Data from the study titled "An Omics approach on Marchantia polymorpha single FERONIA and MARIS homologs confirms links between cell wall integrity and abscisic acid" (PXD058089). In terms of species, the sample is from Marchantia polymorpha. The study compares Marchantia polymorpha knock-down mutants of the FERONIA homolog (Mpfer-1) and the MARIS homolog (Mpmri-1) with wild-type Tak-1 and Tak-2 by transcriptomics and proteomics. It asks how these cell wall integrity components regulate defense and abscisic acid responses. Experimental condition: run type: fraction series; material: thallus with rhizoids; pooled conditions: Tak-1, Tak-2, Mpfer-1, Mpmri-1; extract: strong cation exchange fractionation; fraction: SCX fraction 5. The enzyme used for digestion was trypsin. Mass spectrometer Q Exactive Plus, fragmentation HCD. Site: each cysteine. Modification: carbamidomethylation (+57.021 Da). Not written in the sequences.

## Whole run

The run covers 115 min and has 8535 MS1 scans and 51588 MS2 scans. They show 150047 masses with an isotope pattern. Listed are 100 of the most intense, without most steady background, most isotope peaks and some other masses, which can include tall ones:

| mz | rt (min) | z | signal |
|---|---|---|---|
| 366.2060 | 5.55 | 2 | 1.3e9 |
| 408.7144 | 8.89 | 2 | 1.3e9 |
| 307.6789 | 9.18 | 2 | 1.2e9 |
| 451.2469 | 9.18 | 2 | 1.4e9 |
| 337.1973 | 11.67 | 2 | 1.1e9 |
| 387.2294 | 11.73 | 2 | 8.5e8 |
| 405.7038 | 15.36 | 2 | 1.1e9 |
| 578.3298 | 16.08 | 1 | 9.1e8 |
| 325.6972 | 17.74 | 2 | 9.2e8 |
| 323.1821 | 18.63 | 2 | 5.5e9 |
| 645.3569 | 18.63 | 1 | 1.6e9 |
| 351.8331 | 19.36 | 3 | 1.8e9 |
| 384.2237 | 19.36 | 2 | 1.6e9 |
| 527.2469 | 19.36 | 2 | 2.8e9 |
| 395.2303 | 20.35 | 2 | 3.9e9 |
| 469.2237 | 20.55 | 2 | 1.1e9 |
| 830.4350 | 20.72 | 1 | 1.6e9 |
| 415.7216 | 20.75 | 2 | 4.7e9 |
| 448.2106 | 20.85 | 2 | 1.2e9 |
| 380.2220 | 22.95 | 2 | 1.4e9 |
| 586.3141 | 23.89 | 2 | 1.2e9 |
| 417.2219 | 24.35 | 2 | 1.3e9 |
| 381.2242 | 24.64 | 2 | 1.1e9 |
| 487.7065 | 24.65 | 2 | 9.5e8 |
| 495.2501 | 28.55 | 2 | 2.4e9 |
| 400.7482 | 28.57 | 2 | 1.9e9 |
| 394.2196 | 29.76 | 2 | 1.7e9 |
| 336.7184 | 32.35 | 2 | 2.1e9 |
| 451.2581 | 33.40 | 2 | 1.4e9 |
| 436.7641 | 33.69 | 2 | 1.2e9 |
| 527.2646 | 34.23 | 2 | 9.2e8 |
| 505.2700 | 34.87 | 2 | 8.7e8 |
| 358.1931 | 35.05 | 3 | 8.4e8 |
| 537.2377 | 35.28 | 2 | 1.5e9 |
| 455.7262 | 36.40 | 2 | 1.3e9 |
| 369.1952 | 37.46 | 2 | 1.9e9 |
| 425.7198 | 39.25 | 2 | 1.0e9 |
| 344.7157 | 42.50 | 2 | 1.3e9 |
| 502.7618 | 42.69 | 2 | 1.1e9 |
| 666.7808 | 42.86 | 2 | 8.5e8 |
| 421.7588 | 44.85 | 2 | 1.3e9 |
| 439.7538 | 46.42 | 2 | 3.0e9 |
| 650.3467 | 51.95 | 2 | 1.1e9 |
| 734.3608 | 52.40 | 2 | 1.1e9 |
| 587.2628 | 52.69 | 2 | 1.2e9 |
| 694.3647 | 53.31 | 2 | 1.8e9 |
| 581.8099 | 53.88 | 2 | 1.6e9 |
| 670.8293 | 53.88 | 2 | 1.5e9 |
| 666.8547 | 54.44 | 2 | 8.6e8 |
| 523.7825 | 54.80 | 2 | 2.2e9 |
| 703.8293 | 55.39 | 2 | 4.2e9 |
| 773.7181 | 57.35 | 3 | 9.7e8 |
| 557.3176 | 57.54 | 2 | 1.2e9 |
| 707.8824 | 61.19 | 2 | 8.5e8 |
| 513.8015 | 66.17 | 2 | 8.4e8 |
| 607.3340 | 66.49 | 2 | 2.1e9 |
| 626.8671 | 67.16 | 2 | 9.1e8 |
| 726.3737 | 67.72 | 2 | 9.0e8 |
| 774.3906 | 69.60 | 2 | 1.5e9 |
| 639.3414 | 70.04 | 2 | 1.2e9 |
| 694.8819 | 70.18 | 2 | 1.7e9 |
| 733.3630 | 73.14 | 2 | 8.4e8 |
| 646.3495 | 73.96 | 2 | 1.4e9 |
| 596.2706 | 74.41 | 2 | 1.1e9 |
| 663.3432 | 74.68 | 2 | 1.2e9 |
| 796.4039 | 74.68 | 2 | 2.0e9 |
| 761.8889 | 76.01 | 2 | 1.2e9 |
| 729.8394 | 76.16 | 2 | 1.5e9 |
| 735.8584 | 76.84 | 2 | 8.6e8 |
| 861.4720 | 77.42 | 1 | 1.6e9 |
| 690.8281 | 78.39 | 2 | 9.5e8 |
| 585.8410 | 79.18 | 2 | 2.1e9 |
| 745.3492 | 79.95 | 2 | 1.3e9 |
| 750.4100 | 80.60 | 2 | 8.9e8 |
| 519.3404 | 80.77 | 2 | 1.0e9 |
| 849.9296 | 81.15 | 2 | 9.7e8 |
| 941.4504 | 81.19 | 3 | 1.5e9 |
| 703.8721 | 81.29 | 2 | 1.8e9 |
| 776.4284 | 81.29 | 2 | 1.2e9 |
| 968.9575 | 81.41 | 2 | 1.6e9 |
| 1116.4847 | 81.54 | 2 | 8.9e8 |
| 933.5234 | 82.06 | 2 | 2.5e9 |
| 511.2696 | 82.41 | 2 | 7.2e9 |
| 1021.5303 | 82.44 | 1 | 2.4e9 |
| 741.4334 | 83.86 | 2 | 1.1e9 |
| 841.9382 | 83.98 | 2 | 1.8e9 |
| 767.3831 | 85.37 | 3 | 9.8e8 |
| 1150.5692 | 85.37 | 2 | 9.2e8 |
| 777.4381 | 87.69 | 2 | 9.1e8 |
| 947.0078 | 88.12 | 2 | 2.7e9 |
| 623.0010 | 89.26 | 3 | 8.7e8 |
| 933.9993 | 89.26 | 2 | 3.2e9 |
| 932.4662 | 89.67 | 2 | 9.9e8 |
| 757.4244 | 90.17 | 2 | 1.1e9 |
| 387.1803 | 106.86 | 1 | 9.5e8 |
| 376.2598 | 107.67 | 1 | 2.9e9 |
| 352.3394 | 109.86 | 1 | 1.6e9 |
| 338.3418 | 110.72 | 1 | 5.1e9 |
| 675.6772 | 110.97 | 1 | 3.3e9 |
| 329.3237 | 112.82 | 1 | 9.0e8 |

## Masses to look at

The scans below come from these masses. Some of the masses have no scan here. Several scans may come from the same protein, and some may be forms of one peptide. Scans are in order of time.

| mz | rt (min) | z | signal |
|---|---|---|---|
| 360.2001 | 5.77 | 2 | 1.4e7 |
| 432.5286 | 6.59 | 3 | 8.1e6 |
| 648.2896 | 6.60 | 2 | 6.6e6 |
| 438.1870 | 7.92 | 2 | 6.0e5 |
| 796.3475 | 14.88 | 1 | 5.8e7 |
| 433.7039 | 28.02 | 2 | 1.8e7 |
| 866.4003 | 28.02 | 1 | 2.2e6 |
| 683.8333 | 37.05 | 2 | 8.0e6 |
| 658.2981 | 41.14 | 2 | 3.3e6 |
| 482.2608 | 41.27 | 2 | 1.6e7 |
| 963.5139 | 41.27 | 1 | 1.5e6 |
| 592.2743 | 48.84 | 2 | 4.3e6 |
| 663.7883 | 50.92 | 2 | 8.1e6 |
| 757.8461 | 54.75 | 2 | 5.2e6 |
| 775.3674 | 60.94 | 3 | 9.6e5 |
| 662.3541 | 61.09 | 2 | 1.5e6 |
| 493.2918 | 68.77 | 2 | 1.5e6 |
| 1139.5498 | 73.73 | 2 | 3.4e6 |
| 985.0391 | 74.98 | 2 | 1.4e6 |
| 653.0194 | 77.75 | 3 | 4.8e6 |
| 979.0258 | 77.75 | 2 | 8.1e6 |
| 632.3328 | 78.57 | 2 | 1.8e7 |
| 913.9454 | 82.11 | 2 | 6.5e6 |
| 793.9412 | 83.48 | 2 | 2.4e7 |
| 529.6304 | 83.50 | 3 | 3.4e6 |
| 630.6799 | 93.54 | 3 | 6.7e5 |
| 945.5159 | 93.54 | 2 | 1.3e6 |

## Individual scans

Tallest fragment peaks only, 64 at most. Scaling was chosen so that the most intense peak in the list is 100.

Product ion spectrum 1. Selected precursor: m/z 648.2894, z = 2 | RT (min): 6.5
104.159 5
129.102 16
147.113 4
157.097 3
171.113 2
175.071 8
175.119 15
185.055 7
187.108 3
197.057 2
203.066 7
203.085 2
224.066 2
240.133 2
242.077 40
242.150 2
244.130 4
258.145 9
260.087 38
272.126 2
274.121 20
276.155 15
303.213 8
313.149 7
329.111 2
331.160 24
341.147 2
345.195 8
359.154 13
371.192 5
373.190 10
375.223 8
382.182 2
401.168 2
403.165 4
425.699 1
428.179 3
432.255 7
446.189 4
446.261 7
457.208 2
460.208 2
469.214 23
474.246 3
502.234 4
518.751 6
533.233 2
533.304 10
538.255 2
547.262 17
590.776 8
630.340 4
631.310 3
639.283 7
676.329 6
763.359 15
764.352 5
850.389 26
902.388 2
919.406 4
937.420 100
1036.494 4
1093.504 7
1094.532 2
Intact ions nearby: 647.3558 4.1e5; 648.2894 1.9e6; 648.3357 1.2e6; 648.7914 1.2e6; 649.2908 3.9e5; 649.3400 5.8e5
Possible identities:
1) DSGVSSSEDEKR (almost certain, 99%)
Protein: Short-chain dehydrogenase/reductase SDR (AXG93_4542s1380, A0A176W0M7)
Explained peaks: 937.42 = y8; 242.08 = b3-H2O; 260.09 = b3; 850.39 = y7; 331.16 = a4; 469.21 = y8^2+; 547.26 = y10^2+; 129.10 = internal GV-CO; 763.36 = y6; 175.12 = y1; 359.15 = b4; 258.15 = internal EK; 303.21 = y2; 590.78 = y11^2+; 175.07 = a2; 639.28 = p-H2O^2+; 185.06 = b2-H2O; 432.26 = y3; 1093.50 = y10; 203.07 = b2; 518.75 = y9^2+; 676.33 = y5; 446.19 = b5; 1036.49 = y9; 244.13 = internal SGV; 919.41 = y8-H2O; 428.18 = b5-H2O; 157.10 = internal GV; 187.11 = internal VS; 240.13 = internal EK-H2O; 460.21 = y8-H2O^2+; 538.26 = y10-H2O^2+; 341.15 = b4-H2O; 382.18 = y6^2+; 425.70 = y7^2+

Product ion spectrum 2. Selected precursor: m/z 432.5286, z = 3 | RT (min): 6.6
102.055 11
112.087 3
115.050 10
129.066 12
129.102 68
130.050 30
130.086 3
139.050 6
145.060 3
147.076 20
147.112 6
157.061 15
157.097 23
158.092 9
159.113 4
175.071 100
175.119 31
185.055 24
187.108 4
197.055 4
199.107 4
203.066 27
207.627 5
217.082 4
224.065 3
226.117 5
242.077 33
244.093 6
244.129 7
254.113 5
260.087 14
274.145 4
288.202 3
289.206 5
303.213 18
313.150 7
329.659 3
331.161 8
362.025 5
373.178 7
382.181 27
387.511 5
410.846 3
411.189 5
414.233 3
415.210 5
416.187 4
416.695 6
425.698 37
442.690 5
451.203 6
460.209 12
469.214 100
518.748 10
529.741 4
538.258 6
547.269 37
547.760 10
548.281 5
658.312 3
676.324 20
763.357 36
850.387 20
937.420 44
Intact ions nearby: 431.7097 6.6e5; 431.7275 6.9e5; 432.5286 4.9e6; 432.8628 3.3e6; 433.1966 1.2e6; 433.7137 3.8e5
Same neutral mass as scan 1, in a different charge state and at about the same time. Recurring here: scan 1's y5, y6, y6^2+, y7, y7^2+, y8, y8^2+ and y9^2+.
Possible identities:
1) DSGVSSSEDEKR (almost certain, 99%)
Protein: Short-chain dehydrogenase/reductase SDR (AXG93_4542s1380, A0A176W0M7)
Explained peaks: 175.07 = a2; 469.21 = y8^2+; 129.10 = internal GV-CO; 937.42 = y8; 425.70 = y7^2+; 763.36 = y6; 242.08 = b3-H2O; 175.12 = y1; 203.07 = b2; 382.18 = y6^2+; 185.06 = b2-H2O; 157.10 = internal GV; 850.39 = y7; 676.32 = y5; 303.21 = y2; 260.09 = b3; 460.21 = y8-H2O^2+; 102.06 = immonium E; 518.75 = y9^2+; 158.09 = y1-NH3; 331.16 = internal SGVS; 244.13 = internal SGV; 373.18 = y6-H2O^2+; 416.70 = y7-H2O^2+; 538.26 = y10-H2O^2+; 207.63 = y3-H2O^2+; 226.12 = internal SGV-H2O; 187.11 = internal VS; 217.08 = internal SE; 159.11 = internal VS-CO; 274.15 = y4^2+; 329.66 = y5-H2O^2+; 145.06 = internal SG; 658.31 = y5-H2O; 112.09 = immonium R-NH3

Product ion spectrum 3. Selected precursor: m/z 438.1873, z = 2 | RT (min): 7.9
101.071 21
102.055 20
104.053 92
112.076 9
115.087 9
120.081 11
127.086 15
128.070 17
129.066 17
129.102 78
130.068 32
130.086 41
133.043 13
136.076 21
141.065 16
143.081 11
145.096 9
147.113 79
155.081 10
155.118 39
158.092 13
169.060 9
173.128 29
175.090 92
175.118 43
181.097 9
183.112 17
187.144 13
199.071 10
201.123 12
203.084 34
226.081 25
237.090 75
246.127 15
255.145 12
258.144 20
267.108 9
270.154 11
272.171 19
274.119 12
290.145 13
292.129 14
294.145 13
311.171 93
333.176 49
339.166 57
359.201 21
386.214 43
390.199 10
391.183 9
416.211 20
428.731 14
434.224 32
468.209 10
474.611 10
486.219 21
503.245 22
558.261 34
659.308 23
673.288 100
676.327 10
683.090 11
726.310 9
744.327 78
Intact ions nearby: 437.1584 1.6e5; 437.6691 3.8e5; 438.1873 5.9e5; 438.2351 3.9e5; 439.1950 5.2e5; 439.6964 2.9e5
Possible identities:
1) MADGDGGPR (almost certain, 99%)
Protein: Calmodulin-binding domain-containing protein (Mp_1g08550, A0AAF6AMZ3)
Explained peaks: 673.29 = y7; 104.05 = immonium M; 175.09 = a2; 744.33 = y8; 386.21 = y4; 175.12 = y1; 203.08 = b2; 558.26 = y6; 272.17 = y2; 158.09 = y1-NH3; 255.15 = y2-NH3; 726.31 = y8-H2O

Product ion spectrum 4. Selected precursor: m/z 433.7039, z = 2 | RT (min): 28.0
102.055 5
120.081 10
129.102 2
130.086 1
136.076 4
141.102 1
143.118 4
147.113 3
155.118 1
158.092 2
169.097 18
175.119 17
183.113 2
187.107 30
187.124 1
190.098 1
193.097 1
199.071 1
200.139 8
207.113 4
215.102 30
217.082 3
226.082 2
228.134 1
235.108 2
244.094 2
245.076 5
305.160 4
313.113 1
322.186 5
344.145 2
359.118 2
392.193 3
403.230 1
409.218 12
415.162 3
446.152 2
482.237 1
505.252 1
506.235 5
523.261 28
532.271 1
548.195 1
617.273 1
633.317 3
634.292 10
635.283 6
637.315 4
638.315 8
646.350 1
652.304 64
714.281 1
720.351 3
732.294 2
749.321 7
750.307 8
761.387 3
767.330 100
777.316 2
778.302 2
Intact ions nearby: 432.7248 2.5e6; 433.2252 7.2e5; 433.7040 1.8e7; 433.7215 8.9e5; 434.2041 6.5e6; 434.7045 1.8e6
Possible identities:
1) VDENSFR (almost certain, 99%)
Protein: Uncharacterized protein (AXG93_2953s1130, A0A176WNT8)
Explained peaks: 767.33 = y6; 652.30 = y5; 215.10 = b2; 187.11 = a2; 523.26 = y4; 175.12 = y1; 409.22 = y3; 634.29 = y5-H2O; 120.08 = immonium F; 750.31 = y6-NH3; 749.32 = y6-H2O; 635.28 = y5-NH3; 506.24 = y4-NH3; 322.19 = y2; 102.06 = immonium E; 245.08 = internal DE; 305.16 = y2-NH3; 207.11 = internal SF-CO; 217.08 = internal DE-CO; 392.19 = y3-NH3; 158.09 = y1-NH3; 235.11 = internal SF; 344.15 = b3; 359.12 = internal DEN; 446.15 = internal DENS; 226.08 = internal EN-H2O; 244.09 = internal EN; 505.25 = y4-H2O

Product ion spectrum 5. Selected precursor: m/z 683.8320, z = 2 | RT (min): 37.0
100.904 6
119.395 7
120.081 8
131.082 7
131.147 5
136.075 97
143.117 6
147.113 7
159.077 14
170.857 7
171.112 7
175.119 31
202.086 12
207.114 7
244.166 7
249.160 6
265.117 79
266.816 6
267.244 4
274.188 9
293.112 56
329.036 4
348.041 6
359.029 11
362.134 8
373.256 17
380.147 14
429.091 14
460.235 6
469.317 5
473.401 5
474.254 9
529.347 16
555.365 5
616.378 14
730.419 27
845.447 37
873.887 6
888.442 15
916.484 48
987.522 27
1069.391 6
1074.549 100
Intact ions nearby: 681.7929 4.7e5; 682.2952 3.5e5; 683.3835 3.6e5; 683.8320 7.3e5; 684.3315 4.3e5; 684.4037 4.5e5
Possible identities:
1) YESAADNSGVVVR (almost certain, 99%)
Protein: ABC transporter domain-containing protein (Mp_3g18640, A0AAF6B297)
Explained peaks: 1074.55 = y11; 136.08 = immonium Y; 265.12 = a2; 293.11 = b2; 916.48 = y9; 845.45 = y8; 175.12 = y1; 987.52 = y10; 730.42 = y7; 373.26 = y3; 529.35 = y5; 380.15 = b3; 159.08 = internal SA; 616.38 = y6; 274.19 = y2; 362.13 = b3-H2O; 131.08 = internal SA-CO

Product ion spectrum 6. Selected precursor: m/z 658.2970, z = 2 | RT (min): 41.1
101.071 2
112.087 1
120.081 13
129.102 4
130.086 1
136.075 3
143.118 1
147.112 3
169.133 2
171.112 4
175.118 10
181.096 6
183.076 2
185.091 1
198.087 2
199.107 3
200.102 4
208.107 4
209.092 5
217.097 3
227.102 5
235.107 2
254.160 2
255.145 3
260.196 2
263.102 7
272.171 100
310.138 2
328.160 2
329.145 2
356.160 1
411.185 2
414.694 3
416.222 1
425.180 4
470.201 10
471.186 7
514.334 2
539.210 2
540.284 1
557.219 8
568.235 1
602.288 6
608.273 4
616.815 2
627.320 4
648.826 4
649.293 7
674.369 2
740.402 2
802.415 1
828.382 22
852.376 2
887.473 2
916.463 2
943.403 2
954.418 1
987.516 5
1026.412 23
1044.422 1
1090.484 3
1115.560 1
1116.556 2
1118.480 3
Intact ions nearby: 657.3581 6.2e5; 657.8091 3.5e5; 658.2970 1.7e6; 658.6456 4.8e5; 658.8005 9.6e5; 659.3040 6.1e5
Possible identities:
1) QPFDPETNDPR (almost certain, 99%)
Protein: Uncharacterized protein (MARPO_0026s0130, A0A2R6XB26)
Explained peaks: 272.17 = y2; 1026.41 = b9-H2O; 828.38 = y7; 120.08 = immonium F; 175.12 = y1; 470.20 = b4-H2O; 557.22 = internal PETND; 649.29 = p-H2O^2+; 263.10 = internal FD; 471.19 = b4-NH3; 602.29 = y5; 209.09 = b2-NH3; 227.10 = internal PE; 208.11 = b2-H2O; 1090.48 = y9; 199.11 = internal PE-CO; 414.69 = y7^2+; 255.15 = y2-NH3; 235.11 = internal FD-CO; 101.07 = a1; 254.16 = y2-H2O; 943.40 = y8; 568.24 = b5-NH3; 356.16 = b3-NH3; 1044.42 = b9; 112.09 = immonium R-NH3

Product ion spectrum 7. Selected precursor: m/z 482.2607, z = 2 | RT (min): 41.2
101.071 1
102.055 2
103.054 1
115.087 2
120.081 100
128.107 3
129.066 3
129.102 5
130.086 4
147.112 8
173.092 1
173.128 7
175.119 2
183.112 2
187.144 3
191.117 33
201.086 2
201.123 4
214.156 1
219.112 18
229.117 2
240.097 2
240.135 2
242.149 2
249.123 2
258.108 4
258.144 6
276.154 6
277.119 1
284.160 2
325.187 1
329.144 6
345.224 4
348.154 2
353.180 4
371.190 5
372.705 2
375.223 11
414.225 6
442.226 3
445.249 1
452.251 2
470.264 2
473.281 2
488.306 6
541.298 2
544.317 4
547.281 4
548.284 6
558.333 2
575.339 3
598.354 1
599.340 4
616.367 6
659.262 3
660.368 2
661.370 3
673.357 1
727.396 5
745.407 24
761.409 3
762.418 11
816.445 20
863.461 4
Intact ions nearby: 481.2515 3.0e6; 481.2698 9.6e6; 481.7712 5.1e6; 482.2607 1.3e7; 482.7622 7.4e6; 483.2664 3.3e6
Possible identities:
1) FAEQIVEK (almost certain, 99%)
Protein: Short-chain dehydrogenase/reductase SDR (AXG93_4542s1380, A0A176W0M7)
Explained peaks: 120.08 = immonium F; 191.12 = a2; 745.41 = y6; 816.45 = y7; 219.11 = b2; 375.22 = y3; 147.11 = y1; 276.15 = y2; 329.14 = internal AEQ; 488.31 = y4; 616.37 = y5; 258.14 = y2-H2O; 129.10 = y1-H2O; 371.19 = internal EQI; 727.40 = y6-H2O; 258.11 = internal EQ; 353.18 = internal EQI-H2O; 130.09 = y1-NH3; 599.34 = y5-NH3; 201.12 = internal VE-CO; 442.23 = internal AEQI; 201.09 = internal AE; 242.15 = internal QI; 102.06 = immonium E; 240.10 = internal EQ-H2O; 348.15 = b3; 229.12 = internal VE; 101.07 = immonium Q; 598.35 = y5-H2O; 214.16 = internal QI-CO; 173.09 = internal AE-CO

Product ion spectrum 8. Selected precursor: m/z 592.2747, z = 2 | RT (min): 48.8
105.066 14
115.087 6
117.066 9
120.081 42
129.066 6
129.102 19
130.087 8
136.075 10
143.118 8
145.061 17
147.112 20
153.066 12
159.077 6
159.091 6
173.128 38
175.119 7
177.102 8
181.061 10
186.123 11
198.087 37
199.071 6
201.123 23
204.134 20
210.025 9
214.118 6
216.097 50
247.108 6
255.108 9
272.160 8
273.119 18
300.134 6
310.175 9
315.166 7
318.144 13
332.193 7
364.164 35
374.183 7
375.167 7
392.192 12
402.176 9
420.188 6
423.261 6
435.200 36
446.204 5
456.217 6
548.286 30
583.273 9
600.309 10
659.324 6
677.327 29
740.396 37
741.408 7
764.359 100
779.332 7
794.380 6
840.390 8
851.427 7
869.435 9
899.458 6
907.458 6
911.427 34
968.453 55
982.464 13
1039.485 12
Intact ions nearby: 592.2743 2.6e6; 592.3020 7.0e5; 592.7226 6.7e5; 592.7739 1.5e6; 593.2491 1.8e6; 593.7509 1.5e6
Possible identities:
1) GSAGFSELACGK (almost certain, 99%)
Protein: Short-chain dehydrogenase/reductase SDR (AXG93_4542s1380, A0A176W0M7)
Explained peaks: 764.36 = y7; 968.45 = y9; 216.10 = b3; 120.08 = immonium F; 198.09 = b3-H2O; 435.20 = y4; 364.16 = y3; 911.43 = y8; 548.29 = y5; 677.33 = y6; 204.13 = y2; 147.11 = y1; 129.10 = y1-H2O; 273.12 = b4; 145.06 = b2; 392.19 = a5; 1039.49 = y10; 186.12 = y2-H2O; 583.27 = p-H2O^2+; 402.18 = b5-H2O; 255.11 = b4-H2O; 117.07 = a2; 130.09 = y1-NH3; 420.19 = b5; 456.22 = y8^2+; 159.08 = internal SA; 129.07 = internal AG
Probably co-isolated: SQVEPGYLYK (2+), giving 310.18 = y2; 315.17 = b3; 423.26 = y3; 740.40 = y6; 869.44 = y7

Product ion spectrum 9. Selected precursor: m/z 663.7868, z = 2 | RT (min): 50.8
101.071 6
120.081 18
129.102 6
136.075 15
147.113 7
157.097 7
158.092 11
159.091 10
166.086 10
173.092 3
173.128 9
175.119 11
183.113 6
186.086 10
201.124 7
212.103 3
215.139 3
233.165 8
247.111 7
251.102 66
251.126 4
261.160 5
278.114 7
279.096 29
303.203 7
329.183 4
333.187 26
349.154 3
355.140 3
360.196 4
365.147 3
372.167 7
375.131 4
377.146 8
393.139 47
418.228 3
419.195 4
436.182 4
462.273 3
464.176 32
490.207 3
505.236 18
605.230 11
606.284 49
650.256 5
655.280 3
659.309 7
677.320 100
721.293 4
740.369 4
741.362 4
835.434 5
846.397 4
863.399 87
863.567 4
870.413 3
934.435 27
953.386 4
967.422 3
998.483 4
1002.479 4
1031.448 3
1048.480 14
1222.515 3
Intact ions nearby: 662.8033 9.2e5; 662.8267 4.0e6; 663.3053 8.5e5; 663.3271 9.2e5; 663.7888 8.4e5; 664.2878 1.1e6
Possible identities:
1) DYNAWATGDASR (almost certain, 99%)
Protein: Uncharacterized protein (AXG93_2953s1130, A0A176WNT8)
Explained peaks: 677.32 = y7; 863.40 = y8; 251.10 = a2; 606.28 = y6; 393.14 = b3; 464.18 = b4; 279.10 = b2; 934.44 = y9; 333.19 = y3; 505.24 = y5; 136.08 = immonium Y; 1048.48 = y10; 158.09 = y1-NH3; 175.12 = y1; 159.09 = immonium W; 186.09 = internal NA; 278.11 = internal YN; 659.31 = y7-H2O; 372.17 = internal NAW; 650.26 = b5; 436.18 = a4; 721.29 = b6; 375.13 = b3-H2O; 365.15 = a3; 655.28 = p-NH3^2+; 1031.45 = y10-NH3; 173.09 = internal AT

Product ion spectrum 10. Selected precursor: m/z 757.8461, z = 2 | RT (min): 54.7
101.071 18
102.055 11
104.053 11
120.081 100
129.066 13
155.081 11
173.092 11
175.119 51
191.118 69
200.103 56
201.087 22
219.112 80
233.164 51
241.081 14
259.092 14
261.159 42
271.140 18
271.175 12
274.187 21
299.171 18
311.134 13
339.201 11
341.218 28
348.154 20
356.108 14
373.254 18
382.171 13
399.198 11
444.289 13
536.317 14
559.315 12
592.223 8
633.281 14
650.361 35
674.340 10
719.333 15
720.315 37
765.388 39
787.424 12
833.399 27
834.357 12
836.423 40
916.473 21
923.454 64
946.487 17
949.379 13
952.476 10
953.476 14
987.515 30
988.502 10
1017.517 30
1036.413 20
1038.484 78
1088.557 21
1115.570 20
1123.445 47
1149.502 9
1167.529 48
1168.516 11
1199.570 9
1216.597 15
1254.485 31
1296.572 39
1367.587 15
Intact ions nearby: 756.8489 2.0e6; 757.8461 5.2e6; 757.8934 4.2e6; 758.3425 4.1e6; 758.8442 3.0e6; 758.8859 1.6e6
Possible identities:
1) FAEEDSADNYVVR (highly likely, 90%)
Protein: Peptidase M16 N-terminal domain-containing protein (Mp_1g01290, A0AAF6AK98)
Explained peaks: 120.08 = immonium F; 219.11 = b2; 1038.48 = y9; 191.12 = a2; 923.45 = y8; 175.12 = y1; 1167.53 = y10; 836.42 = y7; 765.39 = y6; 1296.57 = y11; 650.36 = y5; 201.09 = internal AE; 274.19 = y2; 348.15 = b3; 373.25 = y3; 241.08 = internal EE-H2O; 536.32 = y4; 259.09 = internal EE; 173.09 = internal AE-CO; 102.06 = immonium E; 592.22 = b5

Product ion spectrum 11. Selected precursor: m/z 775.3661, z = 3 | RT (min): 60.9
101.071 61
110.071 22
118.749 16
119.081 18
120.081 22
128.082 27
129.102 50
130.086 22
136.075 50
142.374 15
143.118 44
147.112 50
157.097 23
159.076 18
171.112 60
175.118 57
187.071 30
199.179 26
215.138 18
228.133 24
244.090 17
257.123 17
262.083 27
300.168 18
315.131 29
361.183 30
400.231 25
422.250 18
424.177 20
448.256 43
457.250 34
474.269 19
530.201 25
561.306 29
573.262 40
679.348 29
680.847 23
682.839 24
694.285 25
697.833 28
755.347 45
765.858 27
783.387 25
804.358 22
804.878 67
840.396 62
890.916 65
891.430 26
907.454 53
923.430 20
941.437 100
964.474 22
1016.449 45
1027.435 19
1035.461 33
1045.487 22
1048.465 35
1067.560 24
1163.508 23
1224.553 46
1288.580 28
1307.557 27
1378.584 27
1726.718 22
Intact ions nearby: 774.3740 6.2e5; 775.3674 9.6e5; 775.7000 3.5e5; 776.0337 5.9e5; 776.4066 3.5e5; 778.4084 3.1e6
Possible identities:
1) ADQQTTAVDGIAHSENLPDADR (almost certain, 99%)
Protein: Calmodulin-binding domain-containing protein (Mp_1g08550, A0AAF6AMZ3)
Explained peaks: 941.44 = y18^2+; 804.88 = y15^2+; 890.92 = y17^2+; 840.40 = y16^2+; 101.07 = immonium Q; 175.12 = y1; 1224.55 = y11; 1016.45 = y9; 755.35 = y14^2+; 573.26 = y5; 187.07 = b2; 361.18 = y3; 315.13 = b3; 697.83 = y13^2+; 110.07 = immonium H; 159.08 = a2

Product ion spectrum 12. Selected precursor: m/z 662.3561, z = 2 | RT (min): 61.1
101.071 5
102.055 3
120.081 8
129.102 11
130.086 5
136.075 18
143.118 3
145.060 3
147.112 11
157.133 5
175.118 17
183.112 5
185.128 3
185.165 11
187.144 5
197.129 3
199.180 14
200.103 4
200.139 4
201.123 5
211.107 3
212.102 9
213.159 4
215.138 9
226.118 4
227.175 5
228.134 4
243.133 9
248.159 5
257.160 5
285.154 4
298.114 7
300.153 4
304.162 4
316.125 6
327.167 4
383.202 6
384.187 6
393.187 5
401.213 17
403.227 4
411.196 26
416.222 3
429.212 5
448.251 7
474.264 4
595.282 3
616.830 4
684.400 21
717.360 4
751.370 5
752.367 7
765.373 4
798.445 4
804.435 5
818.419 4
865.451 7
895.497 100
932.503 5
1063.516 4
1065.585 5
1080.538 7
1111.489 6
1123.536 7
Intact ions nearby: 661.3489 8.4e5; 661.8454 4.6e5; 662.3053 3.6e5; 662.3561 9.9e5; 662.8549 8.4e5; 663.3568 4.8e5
Possible identities:
1) GSGGGLPNPALVER (almost certain, 99%)
Protein: Calmodulin-binding domain-containing protein (Mp_1g08550, A0AAF6AMZ3)
Explained peaks: 895.50 = y8; 411.20 = b6-H2O; 684.40 = y6; 401.21 = a6; 175.12 = y1; 185.17 = internal LV-CO; 212.10 = internal PN; 448.25 = y8^2+; 298.11 = b5-H2O; 316.13 = b5; 429.21 = b6; 157.13 = internal AL-CO; 304.16 = y2; 228.13 = internal GGL; 213.16 = internal LV; 285.15 = internal GGGL; 403.23 = y3; 798.45 = y7; 102.06 = immonium E; 145.06 = b2; 185.13 = internal AL

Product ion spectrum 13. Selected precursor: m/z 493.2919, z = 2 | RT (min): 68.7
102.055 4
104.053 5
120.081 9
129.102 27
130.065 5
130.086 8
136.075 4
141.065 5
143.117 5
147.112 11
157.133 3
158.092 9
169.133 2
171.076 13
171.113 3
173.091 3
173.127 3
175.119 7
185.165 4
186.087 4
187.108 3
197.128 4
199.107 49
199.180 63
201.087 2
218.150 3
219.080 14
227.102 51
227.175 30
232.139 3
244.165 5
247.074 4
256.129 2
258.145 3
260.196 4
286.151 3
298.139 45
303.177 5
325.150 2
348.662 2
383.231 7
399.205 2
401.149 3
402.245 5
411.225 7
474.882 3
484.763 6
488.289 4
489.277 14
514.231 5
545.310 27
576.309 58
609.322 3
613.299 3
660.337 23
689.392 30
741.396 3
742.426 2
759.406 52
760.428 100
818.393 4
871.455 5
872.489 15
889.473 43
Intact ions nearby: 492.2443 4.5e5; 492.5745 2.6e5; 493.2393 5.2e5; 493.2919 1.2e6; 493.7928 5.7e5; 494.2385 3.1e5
Possible identities:
1) ILVDGPMLK (almost certain, 99%)
Protein: Peptidase M16 N-terminal domain-containing protein (Mp_1g01290, A0AAF6AK98)
Explained peaks: 199.18 = a2; 759.41 = y7; 227.18 = b2; 129.10 = y1-H2O; 545.31 = y5; 660.34 = y6; 872.49 = y8; 147.11 = y1; 130.09 = y1-NH3; 104.05 = immonium M; 488.29 = y4; 260.20 = y2; 741.40 = y7-H2O; 401.15 = internal DGPM; 399.21 = internal GPML

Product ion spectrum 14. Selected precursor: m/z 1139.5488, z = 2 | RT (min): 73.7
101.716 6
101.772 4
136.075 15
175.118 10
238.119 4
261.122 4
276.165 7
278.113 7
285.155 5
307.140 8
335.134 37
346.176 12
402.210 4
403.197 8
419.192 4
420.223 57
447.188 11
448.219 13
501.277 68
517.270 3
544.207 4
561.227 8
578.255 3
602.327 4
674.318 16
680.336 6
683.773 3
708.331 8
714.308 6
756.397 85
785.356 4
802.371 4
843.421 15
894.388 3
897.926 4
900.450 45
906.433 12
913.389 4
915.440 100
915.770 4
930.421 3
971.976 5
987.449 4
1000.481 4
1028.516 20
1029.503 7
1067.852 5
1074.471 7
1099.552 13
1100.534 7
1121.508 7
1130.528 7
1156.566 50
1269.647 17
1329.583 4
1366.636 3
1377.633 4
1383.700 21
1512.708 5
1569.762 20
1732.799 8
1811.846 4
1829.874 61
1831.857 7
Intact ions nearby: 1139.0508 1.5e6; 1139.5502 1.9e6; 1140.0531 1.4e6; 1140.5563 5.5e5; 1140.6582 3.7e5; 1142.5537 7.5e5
Possible identities: no reliable match

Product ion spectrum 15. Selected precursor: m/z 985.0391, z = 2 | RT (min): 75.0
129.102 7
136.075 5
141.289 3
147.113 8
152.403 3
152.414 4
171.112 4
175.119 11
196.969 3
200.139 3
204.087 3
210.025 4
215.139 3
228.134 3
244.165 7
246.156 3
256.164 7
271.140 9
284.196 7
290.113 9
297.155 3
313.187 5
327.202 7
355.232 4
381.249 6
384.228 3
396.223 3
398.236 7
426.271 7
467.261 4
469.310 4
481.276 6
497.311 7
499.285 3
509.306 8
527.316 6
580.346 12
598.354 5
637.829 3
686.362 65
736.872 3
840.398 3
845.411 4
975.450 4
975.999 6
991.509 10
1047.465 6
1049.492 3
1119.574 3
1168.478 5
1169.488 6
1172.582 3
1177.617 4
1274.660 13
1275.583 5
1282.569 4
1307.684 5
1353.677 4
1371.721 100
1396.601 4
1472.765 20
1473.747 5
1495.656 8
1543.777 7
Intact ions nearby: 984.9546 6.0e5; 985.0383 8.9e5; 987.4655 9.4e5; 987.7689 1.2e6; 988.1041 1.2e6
Possible identities:
1) VALAAATPPSVGSAAATSSLAR (almost certain, 99%)
Protein: Calmodulin-binding domain-containing protein (Mp_1g08550, A0AAF6AMZ3)
Explained peaks: 1371.72 = y15; 686.36 = y15^2+; 1472.77 = y16; 1274.66 = y14; 580.35 = b7-H2O; 175.12 = y1; 991.51 = y11; 284.20 = b3; 1543.78 = y17; 426.27 = b5; 256.16 = internal ALA; 497.31 = b6; 327.20 = internal ALAA; 598.35 = b7; 171.11 = b2; 1177.62 = y13; 355.23 = b4; 469.31 = a6; 637.83 = y14^2+; 246.16 = y2

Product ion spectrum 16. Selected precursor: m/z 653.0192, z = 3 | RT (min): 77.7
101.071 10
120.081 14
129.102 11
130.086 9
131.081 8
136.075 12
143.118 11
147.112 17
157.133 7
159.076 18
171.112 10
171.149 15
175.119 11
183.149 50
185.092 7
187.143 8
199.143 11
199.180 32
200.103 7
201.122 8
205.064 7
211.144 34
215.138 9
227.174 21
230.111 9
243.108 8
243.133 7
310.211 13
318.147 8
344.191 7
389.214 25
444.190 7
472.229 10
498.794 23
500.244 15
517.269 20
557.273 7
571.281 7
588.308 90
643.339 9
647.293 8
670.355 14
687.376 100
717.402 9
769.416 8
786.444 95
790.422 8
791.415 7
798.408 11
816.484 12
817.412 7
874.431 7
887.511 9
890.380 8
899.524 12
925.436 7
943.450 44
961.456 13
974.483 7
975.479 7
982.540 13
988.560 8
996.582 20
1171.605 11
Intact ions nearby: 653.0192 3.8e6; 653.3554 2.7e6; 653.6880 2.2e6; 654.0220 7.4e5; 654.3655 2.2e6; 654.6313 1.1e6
Possible identities:
1) LLSCTLEGSPIVVAQNQK (almost certain, 99%)
Protein: Uncharacterized protein (AXG93_2953s1130, A0A176WNT8)
Explained peaks: 687.38 = y6; 786.44 = y7; 588.31 = y5; 183.15 = internal PI-CO; 943.45 = b9-H2O; 211.14 = internal PI; 199.18 = a2; 389.21 = y3; 498.79 = y9^2+; 227.17 = b2; 996.58 = y9; 517.27 = y4; 147.11 = y1; 171.15 = internal VV-CO; 500.24 = y4-NH3; 670.36 = b6-H2O; 310.21 = internal PIV; 961.46 = b9; 899.52 = y8; 143.12 = internal VA-CO; 199.14 = internal VV; 129.10 = y1-H2O; 1171.61 = b11; 171.11 = internal VA; 101.07 = immonium Q; 215.14 = internal TL; 130.09 = y1-NH3; 243.11 = internal QN; 187.14 = internal TL-CO; 201.12 = internal LS; 769.42 = y7-NH3; 817.41 = b7; 344.19 = y6^2+; 200.10 = internal AQ; 874.43 = b8; 557.27 = b5-H2O; 571.28 = y5-NH3; 243.13 = internal LE; 185.09 = internal SP

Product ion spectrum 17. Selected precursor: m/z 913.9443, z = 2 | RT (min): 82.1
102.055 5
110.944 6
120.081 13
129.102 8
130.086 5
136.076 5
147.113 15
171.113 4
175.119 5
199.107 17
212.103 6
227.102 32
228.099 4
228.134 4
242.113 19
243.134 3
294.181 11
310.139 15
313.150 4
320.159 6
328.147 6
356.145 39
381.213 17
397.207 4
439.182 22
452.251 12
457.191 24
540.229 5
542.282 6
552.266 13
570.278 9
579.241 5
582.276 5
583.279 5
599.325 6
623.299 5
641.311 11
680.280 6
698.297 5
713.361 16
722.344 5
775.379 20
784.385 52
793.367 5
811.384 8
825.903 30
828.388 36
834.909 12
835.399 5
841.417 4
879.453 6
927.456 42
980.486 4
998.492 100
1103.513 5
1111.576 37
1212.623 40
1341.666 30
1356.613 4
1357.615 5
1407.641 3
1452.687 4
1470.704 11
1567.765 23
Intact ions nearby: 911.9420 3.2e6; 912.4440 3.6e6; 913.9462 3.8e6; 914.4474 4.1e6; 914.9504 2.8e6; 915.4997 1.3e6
Possible identities:
1) ASTPEETIAVDNFASFK (almost certain, 99%)
Protein: Peptidase M16 N-terminal domain-containing protein (Mp_1g01290, A0AAF6AK98)
Explained peaks: 998.49 = y9; 784.39 = y14^2+; 927.46 = y8; 1212.62 = y11; 356.15 = internal PEE; 1111.58 = y10; 828.39 = y7; 227.10 = internal PE; 825.90 = y15-H2O^2+; 1341.67 = y12; 457.19 = internal TPEE; 1567.77 = y14; 775.38 = y14-H2O^2+; 242.11 = b3-H2O; 381.21 = y3; 199.11 = internal TP; 713.36 = y6; 147.11 = y1; 310.14 = internal TPE-H2O; 120.08 = immonium F; 452.25 = y4; 834.91 = y15^2+; 1470.70 = y13; 641.31 = internal PEETIA; 294.18 = y2; 570.28 = internal PEETI; 129.10 = y1-H2O; 811.38 = b8-H2O; 328.15 = internal TPE; 698.30 = b7-H2O; 1357.62 = b13-H2O; 130.09 = y1-NH3; 102.06 = immonium E; 171.11 = internal AV; 980.49 = y9-H2O; 1452.69 = y13-H2O

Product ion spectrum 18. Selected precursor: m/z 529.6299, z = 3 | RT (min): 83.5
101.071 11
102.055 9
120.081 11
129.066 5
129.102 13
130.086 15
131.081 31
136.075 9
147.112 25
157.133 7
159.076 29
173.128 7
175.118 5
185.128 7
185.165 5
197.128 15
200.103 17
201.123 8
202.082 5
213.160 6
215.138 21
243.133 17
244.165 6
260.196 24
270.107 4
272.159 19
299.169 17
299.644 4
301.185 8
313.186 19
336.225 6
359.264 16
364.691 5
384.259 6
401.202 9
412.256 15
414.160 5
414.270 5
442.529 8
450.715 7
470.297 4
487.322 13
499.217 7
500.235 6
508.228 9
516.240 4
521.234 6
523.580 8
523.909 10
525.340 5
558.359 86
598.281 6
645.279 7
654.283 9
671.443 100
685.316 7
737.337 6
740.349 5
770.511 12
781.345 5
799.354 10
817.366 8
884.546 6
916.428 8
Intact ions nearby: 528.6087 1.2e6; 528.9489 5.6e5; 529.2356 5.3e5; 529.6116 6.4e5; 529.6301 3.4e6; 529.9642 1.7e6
Possible identities:
1) SAIEGTGSNVLAQVLK (almost certain, 99%)
Protein: Uncharacterized protein (AXG93_2953s1130, A0A176WNT8)
Explained peaks: 671.44 = y6; 558.36 = y5; 131.08 = a2; 159.08 = b2; 147.11 = y1; 260.20 = y2; 215.14 = internal IE-CO; 272.16 = b3; 313.19 = internal LAQ; 200.10 = internal AQ; 299.17 = internal AQV; 243.13 = internal IE; 359.26 = y3; 130.09 = y1-NH3; 412.26 = internal VLAQ; 129.10 = y1-H2O; 487.32 = y4; 770.51 = y7; 101.07 = immonium Q; 799.35 = b9-H2O; 401.20 = b4; 102.06 = immonium E; 916.43 = b10; 817.37 = b9; 157.13 = internal AI-CO; 185.13 = internal AI; 685.32 = b8-H2O; 884.55 = y8; 598.28 = b7-H2O; 213.16 = internal VL; 244.17 = y4^2+; 336.23 = y6^2+; 185.17 = internal VL-CO; 202.08 = internal SN; 470.30 = y4-NH3

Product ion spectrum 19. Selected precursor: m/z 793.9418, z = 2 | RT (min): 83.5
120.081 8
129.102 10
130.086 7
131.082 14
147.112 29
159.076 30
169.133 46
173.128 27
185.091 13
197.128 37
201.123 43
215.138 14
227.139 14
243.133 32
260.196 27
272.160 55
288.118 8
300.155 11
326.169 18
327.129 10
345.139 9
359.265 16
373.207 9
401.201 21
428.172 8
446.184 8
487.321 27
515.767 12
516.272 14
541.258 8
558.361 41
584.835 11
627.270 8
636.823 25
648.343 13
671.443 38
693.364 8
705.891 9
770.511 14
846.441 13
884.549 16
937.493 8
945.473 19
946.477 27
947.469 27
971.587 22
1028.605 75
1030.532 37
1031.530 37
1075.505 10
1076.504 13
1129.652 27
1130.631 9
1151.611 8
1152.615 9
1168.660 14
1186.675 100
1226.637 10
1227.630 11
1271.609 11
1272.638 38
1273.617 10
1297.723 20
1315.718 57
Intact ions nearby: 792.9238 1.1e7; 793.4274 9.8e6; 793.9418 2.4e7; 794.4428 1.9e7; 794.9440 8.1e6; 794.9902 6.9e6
The same neutral mass as scan 18, in a different charge state and at about the same time. The peaks in common include that scan's y1, y2, y3, y4, y5, y6, y7 and y8.
Possible identities:
1) SAIEGTGSNVLAQVLK (almost certain, 99%)
Protein: Uncharacterized protein (AXG93_2953s1130, A0A176WNT8)
Explained peaks: 1186.68 = y12; 1028.61 = y10; 1315.72 = y13; 272.16 = b3; 558.36 = y5; 671.44 = y6; 243.13 = internal IE; 159.08 = b2; 147.11 = y1; 1129.65 = y11; 260.20 = y2; 487.32 = y4; 971.59 = y9; 401.20 = b4; 359.27 = y3; 884.55 = y8; 770.51 = y7; 1168.66 = y12-H2O; 131.08 = a2; 215.14 = internal IE-CO; 300.16 = internal IEG; 584.84 = y12-H2O^2+; 129.10 = y1-H2O; 345.14 = internal EGTG; 373.21 = a4; 705.89 = y14-H2O^2+; 288.12 = internal EGT; 541.26 = b6-H2O; 130.09 = y1-NH3

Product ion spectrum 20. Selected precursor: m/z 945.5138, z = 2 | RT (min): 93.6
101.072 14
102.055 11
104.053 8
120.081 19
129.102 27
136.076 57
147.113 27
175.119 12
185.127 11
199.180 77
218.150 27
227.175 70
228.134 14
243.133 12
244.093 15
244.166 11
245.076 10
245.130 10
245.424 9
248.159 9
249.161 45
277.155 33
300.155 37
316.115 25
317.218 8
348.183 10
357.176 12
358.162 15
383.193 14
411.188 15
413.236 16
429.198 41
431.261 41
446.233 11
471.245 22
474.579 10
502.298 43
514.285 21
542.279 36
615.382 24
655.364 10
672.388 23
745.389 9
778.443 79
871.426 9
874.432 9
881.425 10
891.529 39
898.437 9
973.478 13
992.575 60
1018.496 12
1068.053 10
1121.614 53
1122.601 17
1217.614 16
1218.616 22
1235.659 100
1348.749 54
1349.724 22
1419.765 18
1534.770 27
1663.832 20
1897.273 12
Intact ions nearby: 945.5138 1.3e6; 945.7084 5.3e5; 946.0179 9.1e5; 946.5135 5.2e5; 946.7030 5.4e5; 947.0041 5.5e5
Possible identities:
1) LLEDALNETIYLANVAK (almost certain, 99%)
Protein: Peptidase M16 N-terminal domain-containing protein (Mp_1g01290, A0AAF6AK98)
Explained peaks: 1235.66 = y11; 778.44 = y7; 199.18 = a2; 227.18 = b2; 992.58 = y9; 136.08 = immonium Y; 1348.75 = y12; 1121.61 = y10; 249.16 = internal IY-CO; 502.30 = y5; 429.20 = internal LEDA; 431.26 = y4; 891.53 = y8; 300.16 = internal DAL; 542.28 = b5; 277.16 = internal IY; 218.15 = y2; 129.10 = y1-H2O; 147.11 = y1; 316.12 = internal EDA; 615.38 = y6; 471.25 = b4; 514.29 = a5; 1663.83 = y15; 1419.77 = y13; 244.09 = internal NE; 358.16 = internal LED; 228.13 = internal LN; 357.18 = internal LNE; 243.13 = internal LE; 102.06 = immonium E; 185.13 = internal AL; 245.08 = internal ED; 655.36 = b6; 881.43 = b8-NH3; 317.22 = y3

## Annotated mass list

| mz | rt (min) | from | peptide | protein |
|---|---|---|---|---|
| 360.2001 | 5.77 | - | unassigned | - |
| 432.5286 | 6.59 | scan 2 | DSGVSSSEDEKR | Short-chain dehydrogenase/reductase SDR (A0A176W0M7) |
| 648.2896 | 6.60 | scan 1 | DSGVSSSEDEKR | Short-chain dehydrogenase/reductase SDR (A0A176W0M7) |
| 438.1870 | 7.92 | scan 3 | MADGDGGPR | Calmodulin-binding domain-containing protein (A0AAF6AMZ3) |
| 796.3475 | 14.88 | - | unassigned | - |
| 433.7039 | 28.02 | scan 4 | VDENSFR | Uncharacterized protein (A0A176WNT8) |
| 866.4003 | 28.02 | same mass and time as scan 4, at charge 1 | VDENSFR | Uncharacterized protein (A0A176WNT8) |
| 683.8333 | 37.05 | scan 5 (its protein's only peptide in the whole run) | YESAADNSGVVVR | ABC transporter domain-containing protein (A0AAF6B297) (rests on one peptide) |
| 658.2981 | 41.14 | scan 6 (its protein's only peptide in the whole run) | QPFDPETNDPR | Uncharacterized protein (A0A2R6XB26) (rests on one peptide) |
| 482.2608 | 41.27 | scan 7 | FAEQIVEK | Short-chain dehydrogenase/reductase SDR (A0A176W0M7) |
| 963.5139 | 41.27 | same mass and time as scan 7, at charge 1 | FAEQIVEK | Short-chain dehydrogenase/reductase SDR (A0A176W0M7) |
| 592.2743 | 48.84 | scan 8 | GSAGFSELACGK | Short-chain dehydrogenase/reductase SDR (A0A176W0M7) |
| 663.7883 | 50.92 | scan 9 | DYNAWATGDASR | Uncharacterized protein (A0A176WNT8) |
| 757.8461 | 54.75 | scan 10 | FAEEDSADNYVVR | Peptidase M16 N-terminal domain-containing protein (A0AAF6AK98) |
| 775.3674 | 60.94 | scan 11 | ADQQTTAVDGIAHSENLPDADR | Calmodulin-binding domain-containing protein (A0AAF6AMZ3) |
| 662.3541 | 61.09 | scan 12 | GSGGGLPNPALVER | Calmodulin-binding domain-containing protein (A0AAF6AMZ3) |
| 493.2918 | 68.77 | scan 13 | ILVDGPMLK | Peptidase M16 N-terminal domain-containing protein (A0AAF6AK98) |
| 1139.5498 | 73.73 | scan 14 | unassigned | - |
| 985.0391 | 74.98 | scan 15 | VALAAATPPSVGSAAATSSLAR | Calmodulin-binding domain-containing protein (A0AAF6AMZ3) |
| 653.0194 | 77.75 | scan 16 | LLSCTLEGSPIVVAQNQK | Uncharacterized protein (A0A176WNT8) |
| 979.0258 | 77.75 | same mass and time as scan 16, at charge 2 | LLSCTLEGSPIVVAQNQK | Uncharacterized protein (A0A176WNT8) |
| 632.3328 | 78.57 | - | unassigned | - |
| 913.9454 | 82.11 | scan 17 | ASTPEETIAVDNFASFK | Peptidase M16 N-terminal domain-containing protein (A0AAF6AK98) |
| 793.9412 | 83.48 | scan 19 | SAIEGTGSNVLAQVLK | Uncharacterized protein (A0A176WNT8) |
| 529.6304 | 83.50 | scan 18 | SAIEGTGSNVLAQVLK | Uncharacterized protein (A0A176WNT8) |
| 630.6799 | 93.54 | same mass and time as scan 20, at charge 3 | LLEDALNETIYLANVAK | Peptidase M16 N-terminal domain-containing protein (A0AAF6AK98) |
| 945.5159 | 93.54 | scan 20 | LLEDALNETIYLANVAK | Peptidase M16 N-terminal domain-containing protein (A0AAF6AK98) |

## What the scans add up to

- Scans 1, 2, 7 and 8: 3 peptides of Short-chain dehydrogenase/reductase SDR (AXG93_4542s1380, A0A176W0M7). These scans cover residues 84-91, 190-201 and 237-248 of its 282 residues.
- Scans 3, 11, 12 and 15: 4 peptides of Calmodulin-binding domain-containing protein (Mp_1g08550, A0AAF6AMZ3). These scans cover residues 140-161, 165-173, 374-387 and 789-810 of its 1074 residues.
- Scans 4, 9, 16, 18 and 19: 4 peptides of Uncharacterized protein (AXG93_2953s1130, A0A176WNT8). These scans cover residues 103-109, 141-158, 203-218 and 231-242 of its 250 residues.
- Scans 10, 13, 17 and 20: 4 peptides of Peptidase M16 N-terminal domain-containing protein (Mp_1g01290, A0AAF6AK98). These scans cover residues 575-587, 707-715, 756-772 and 1131-1147 of its 1157 residues.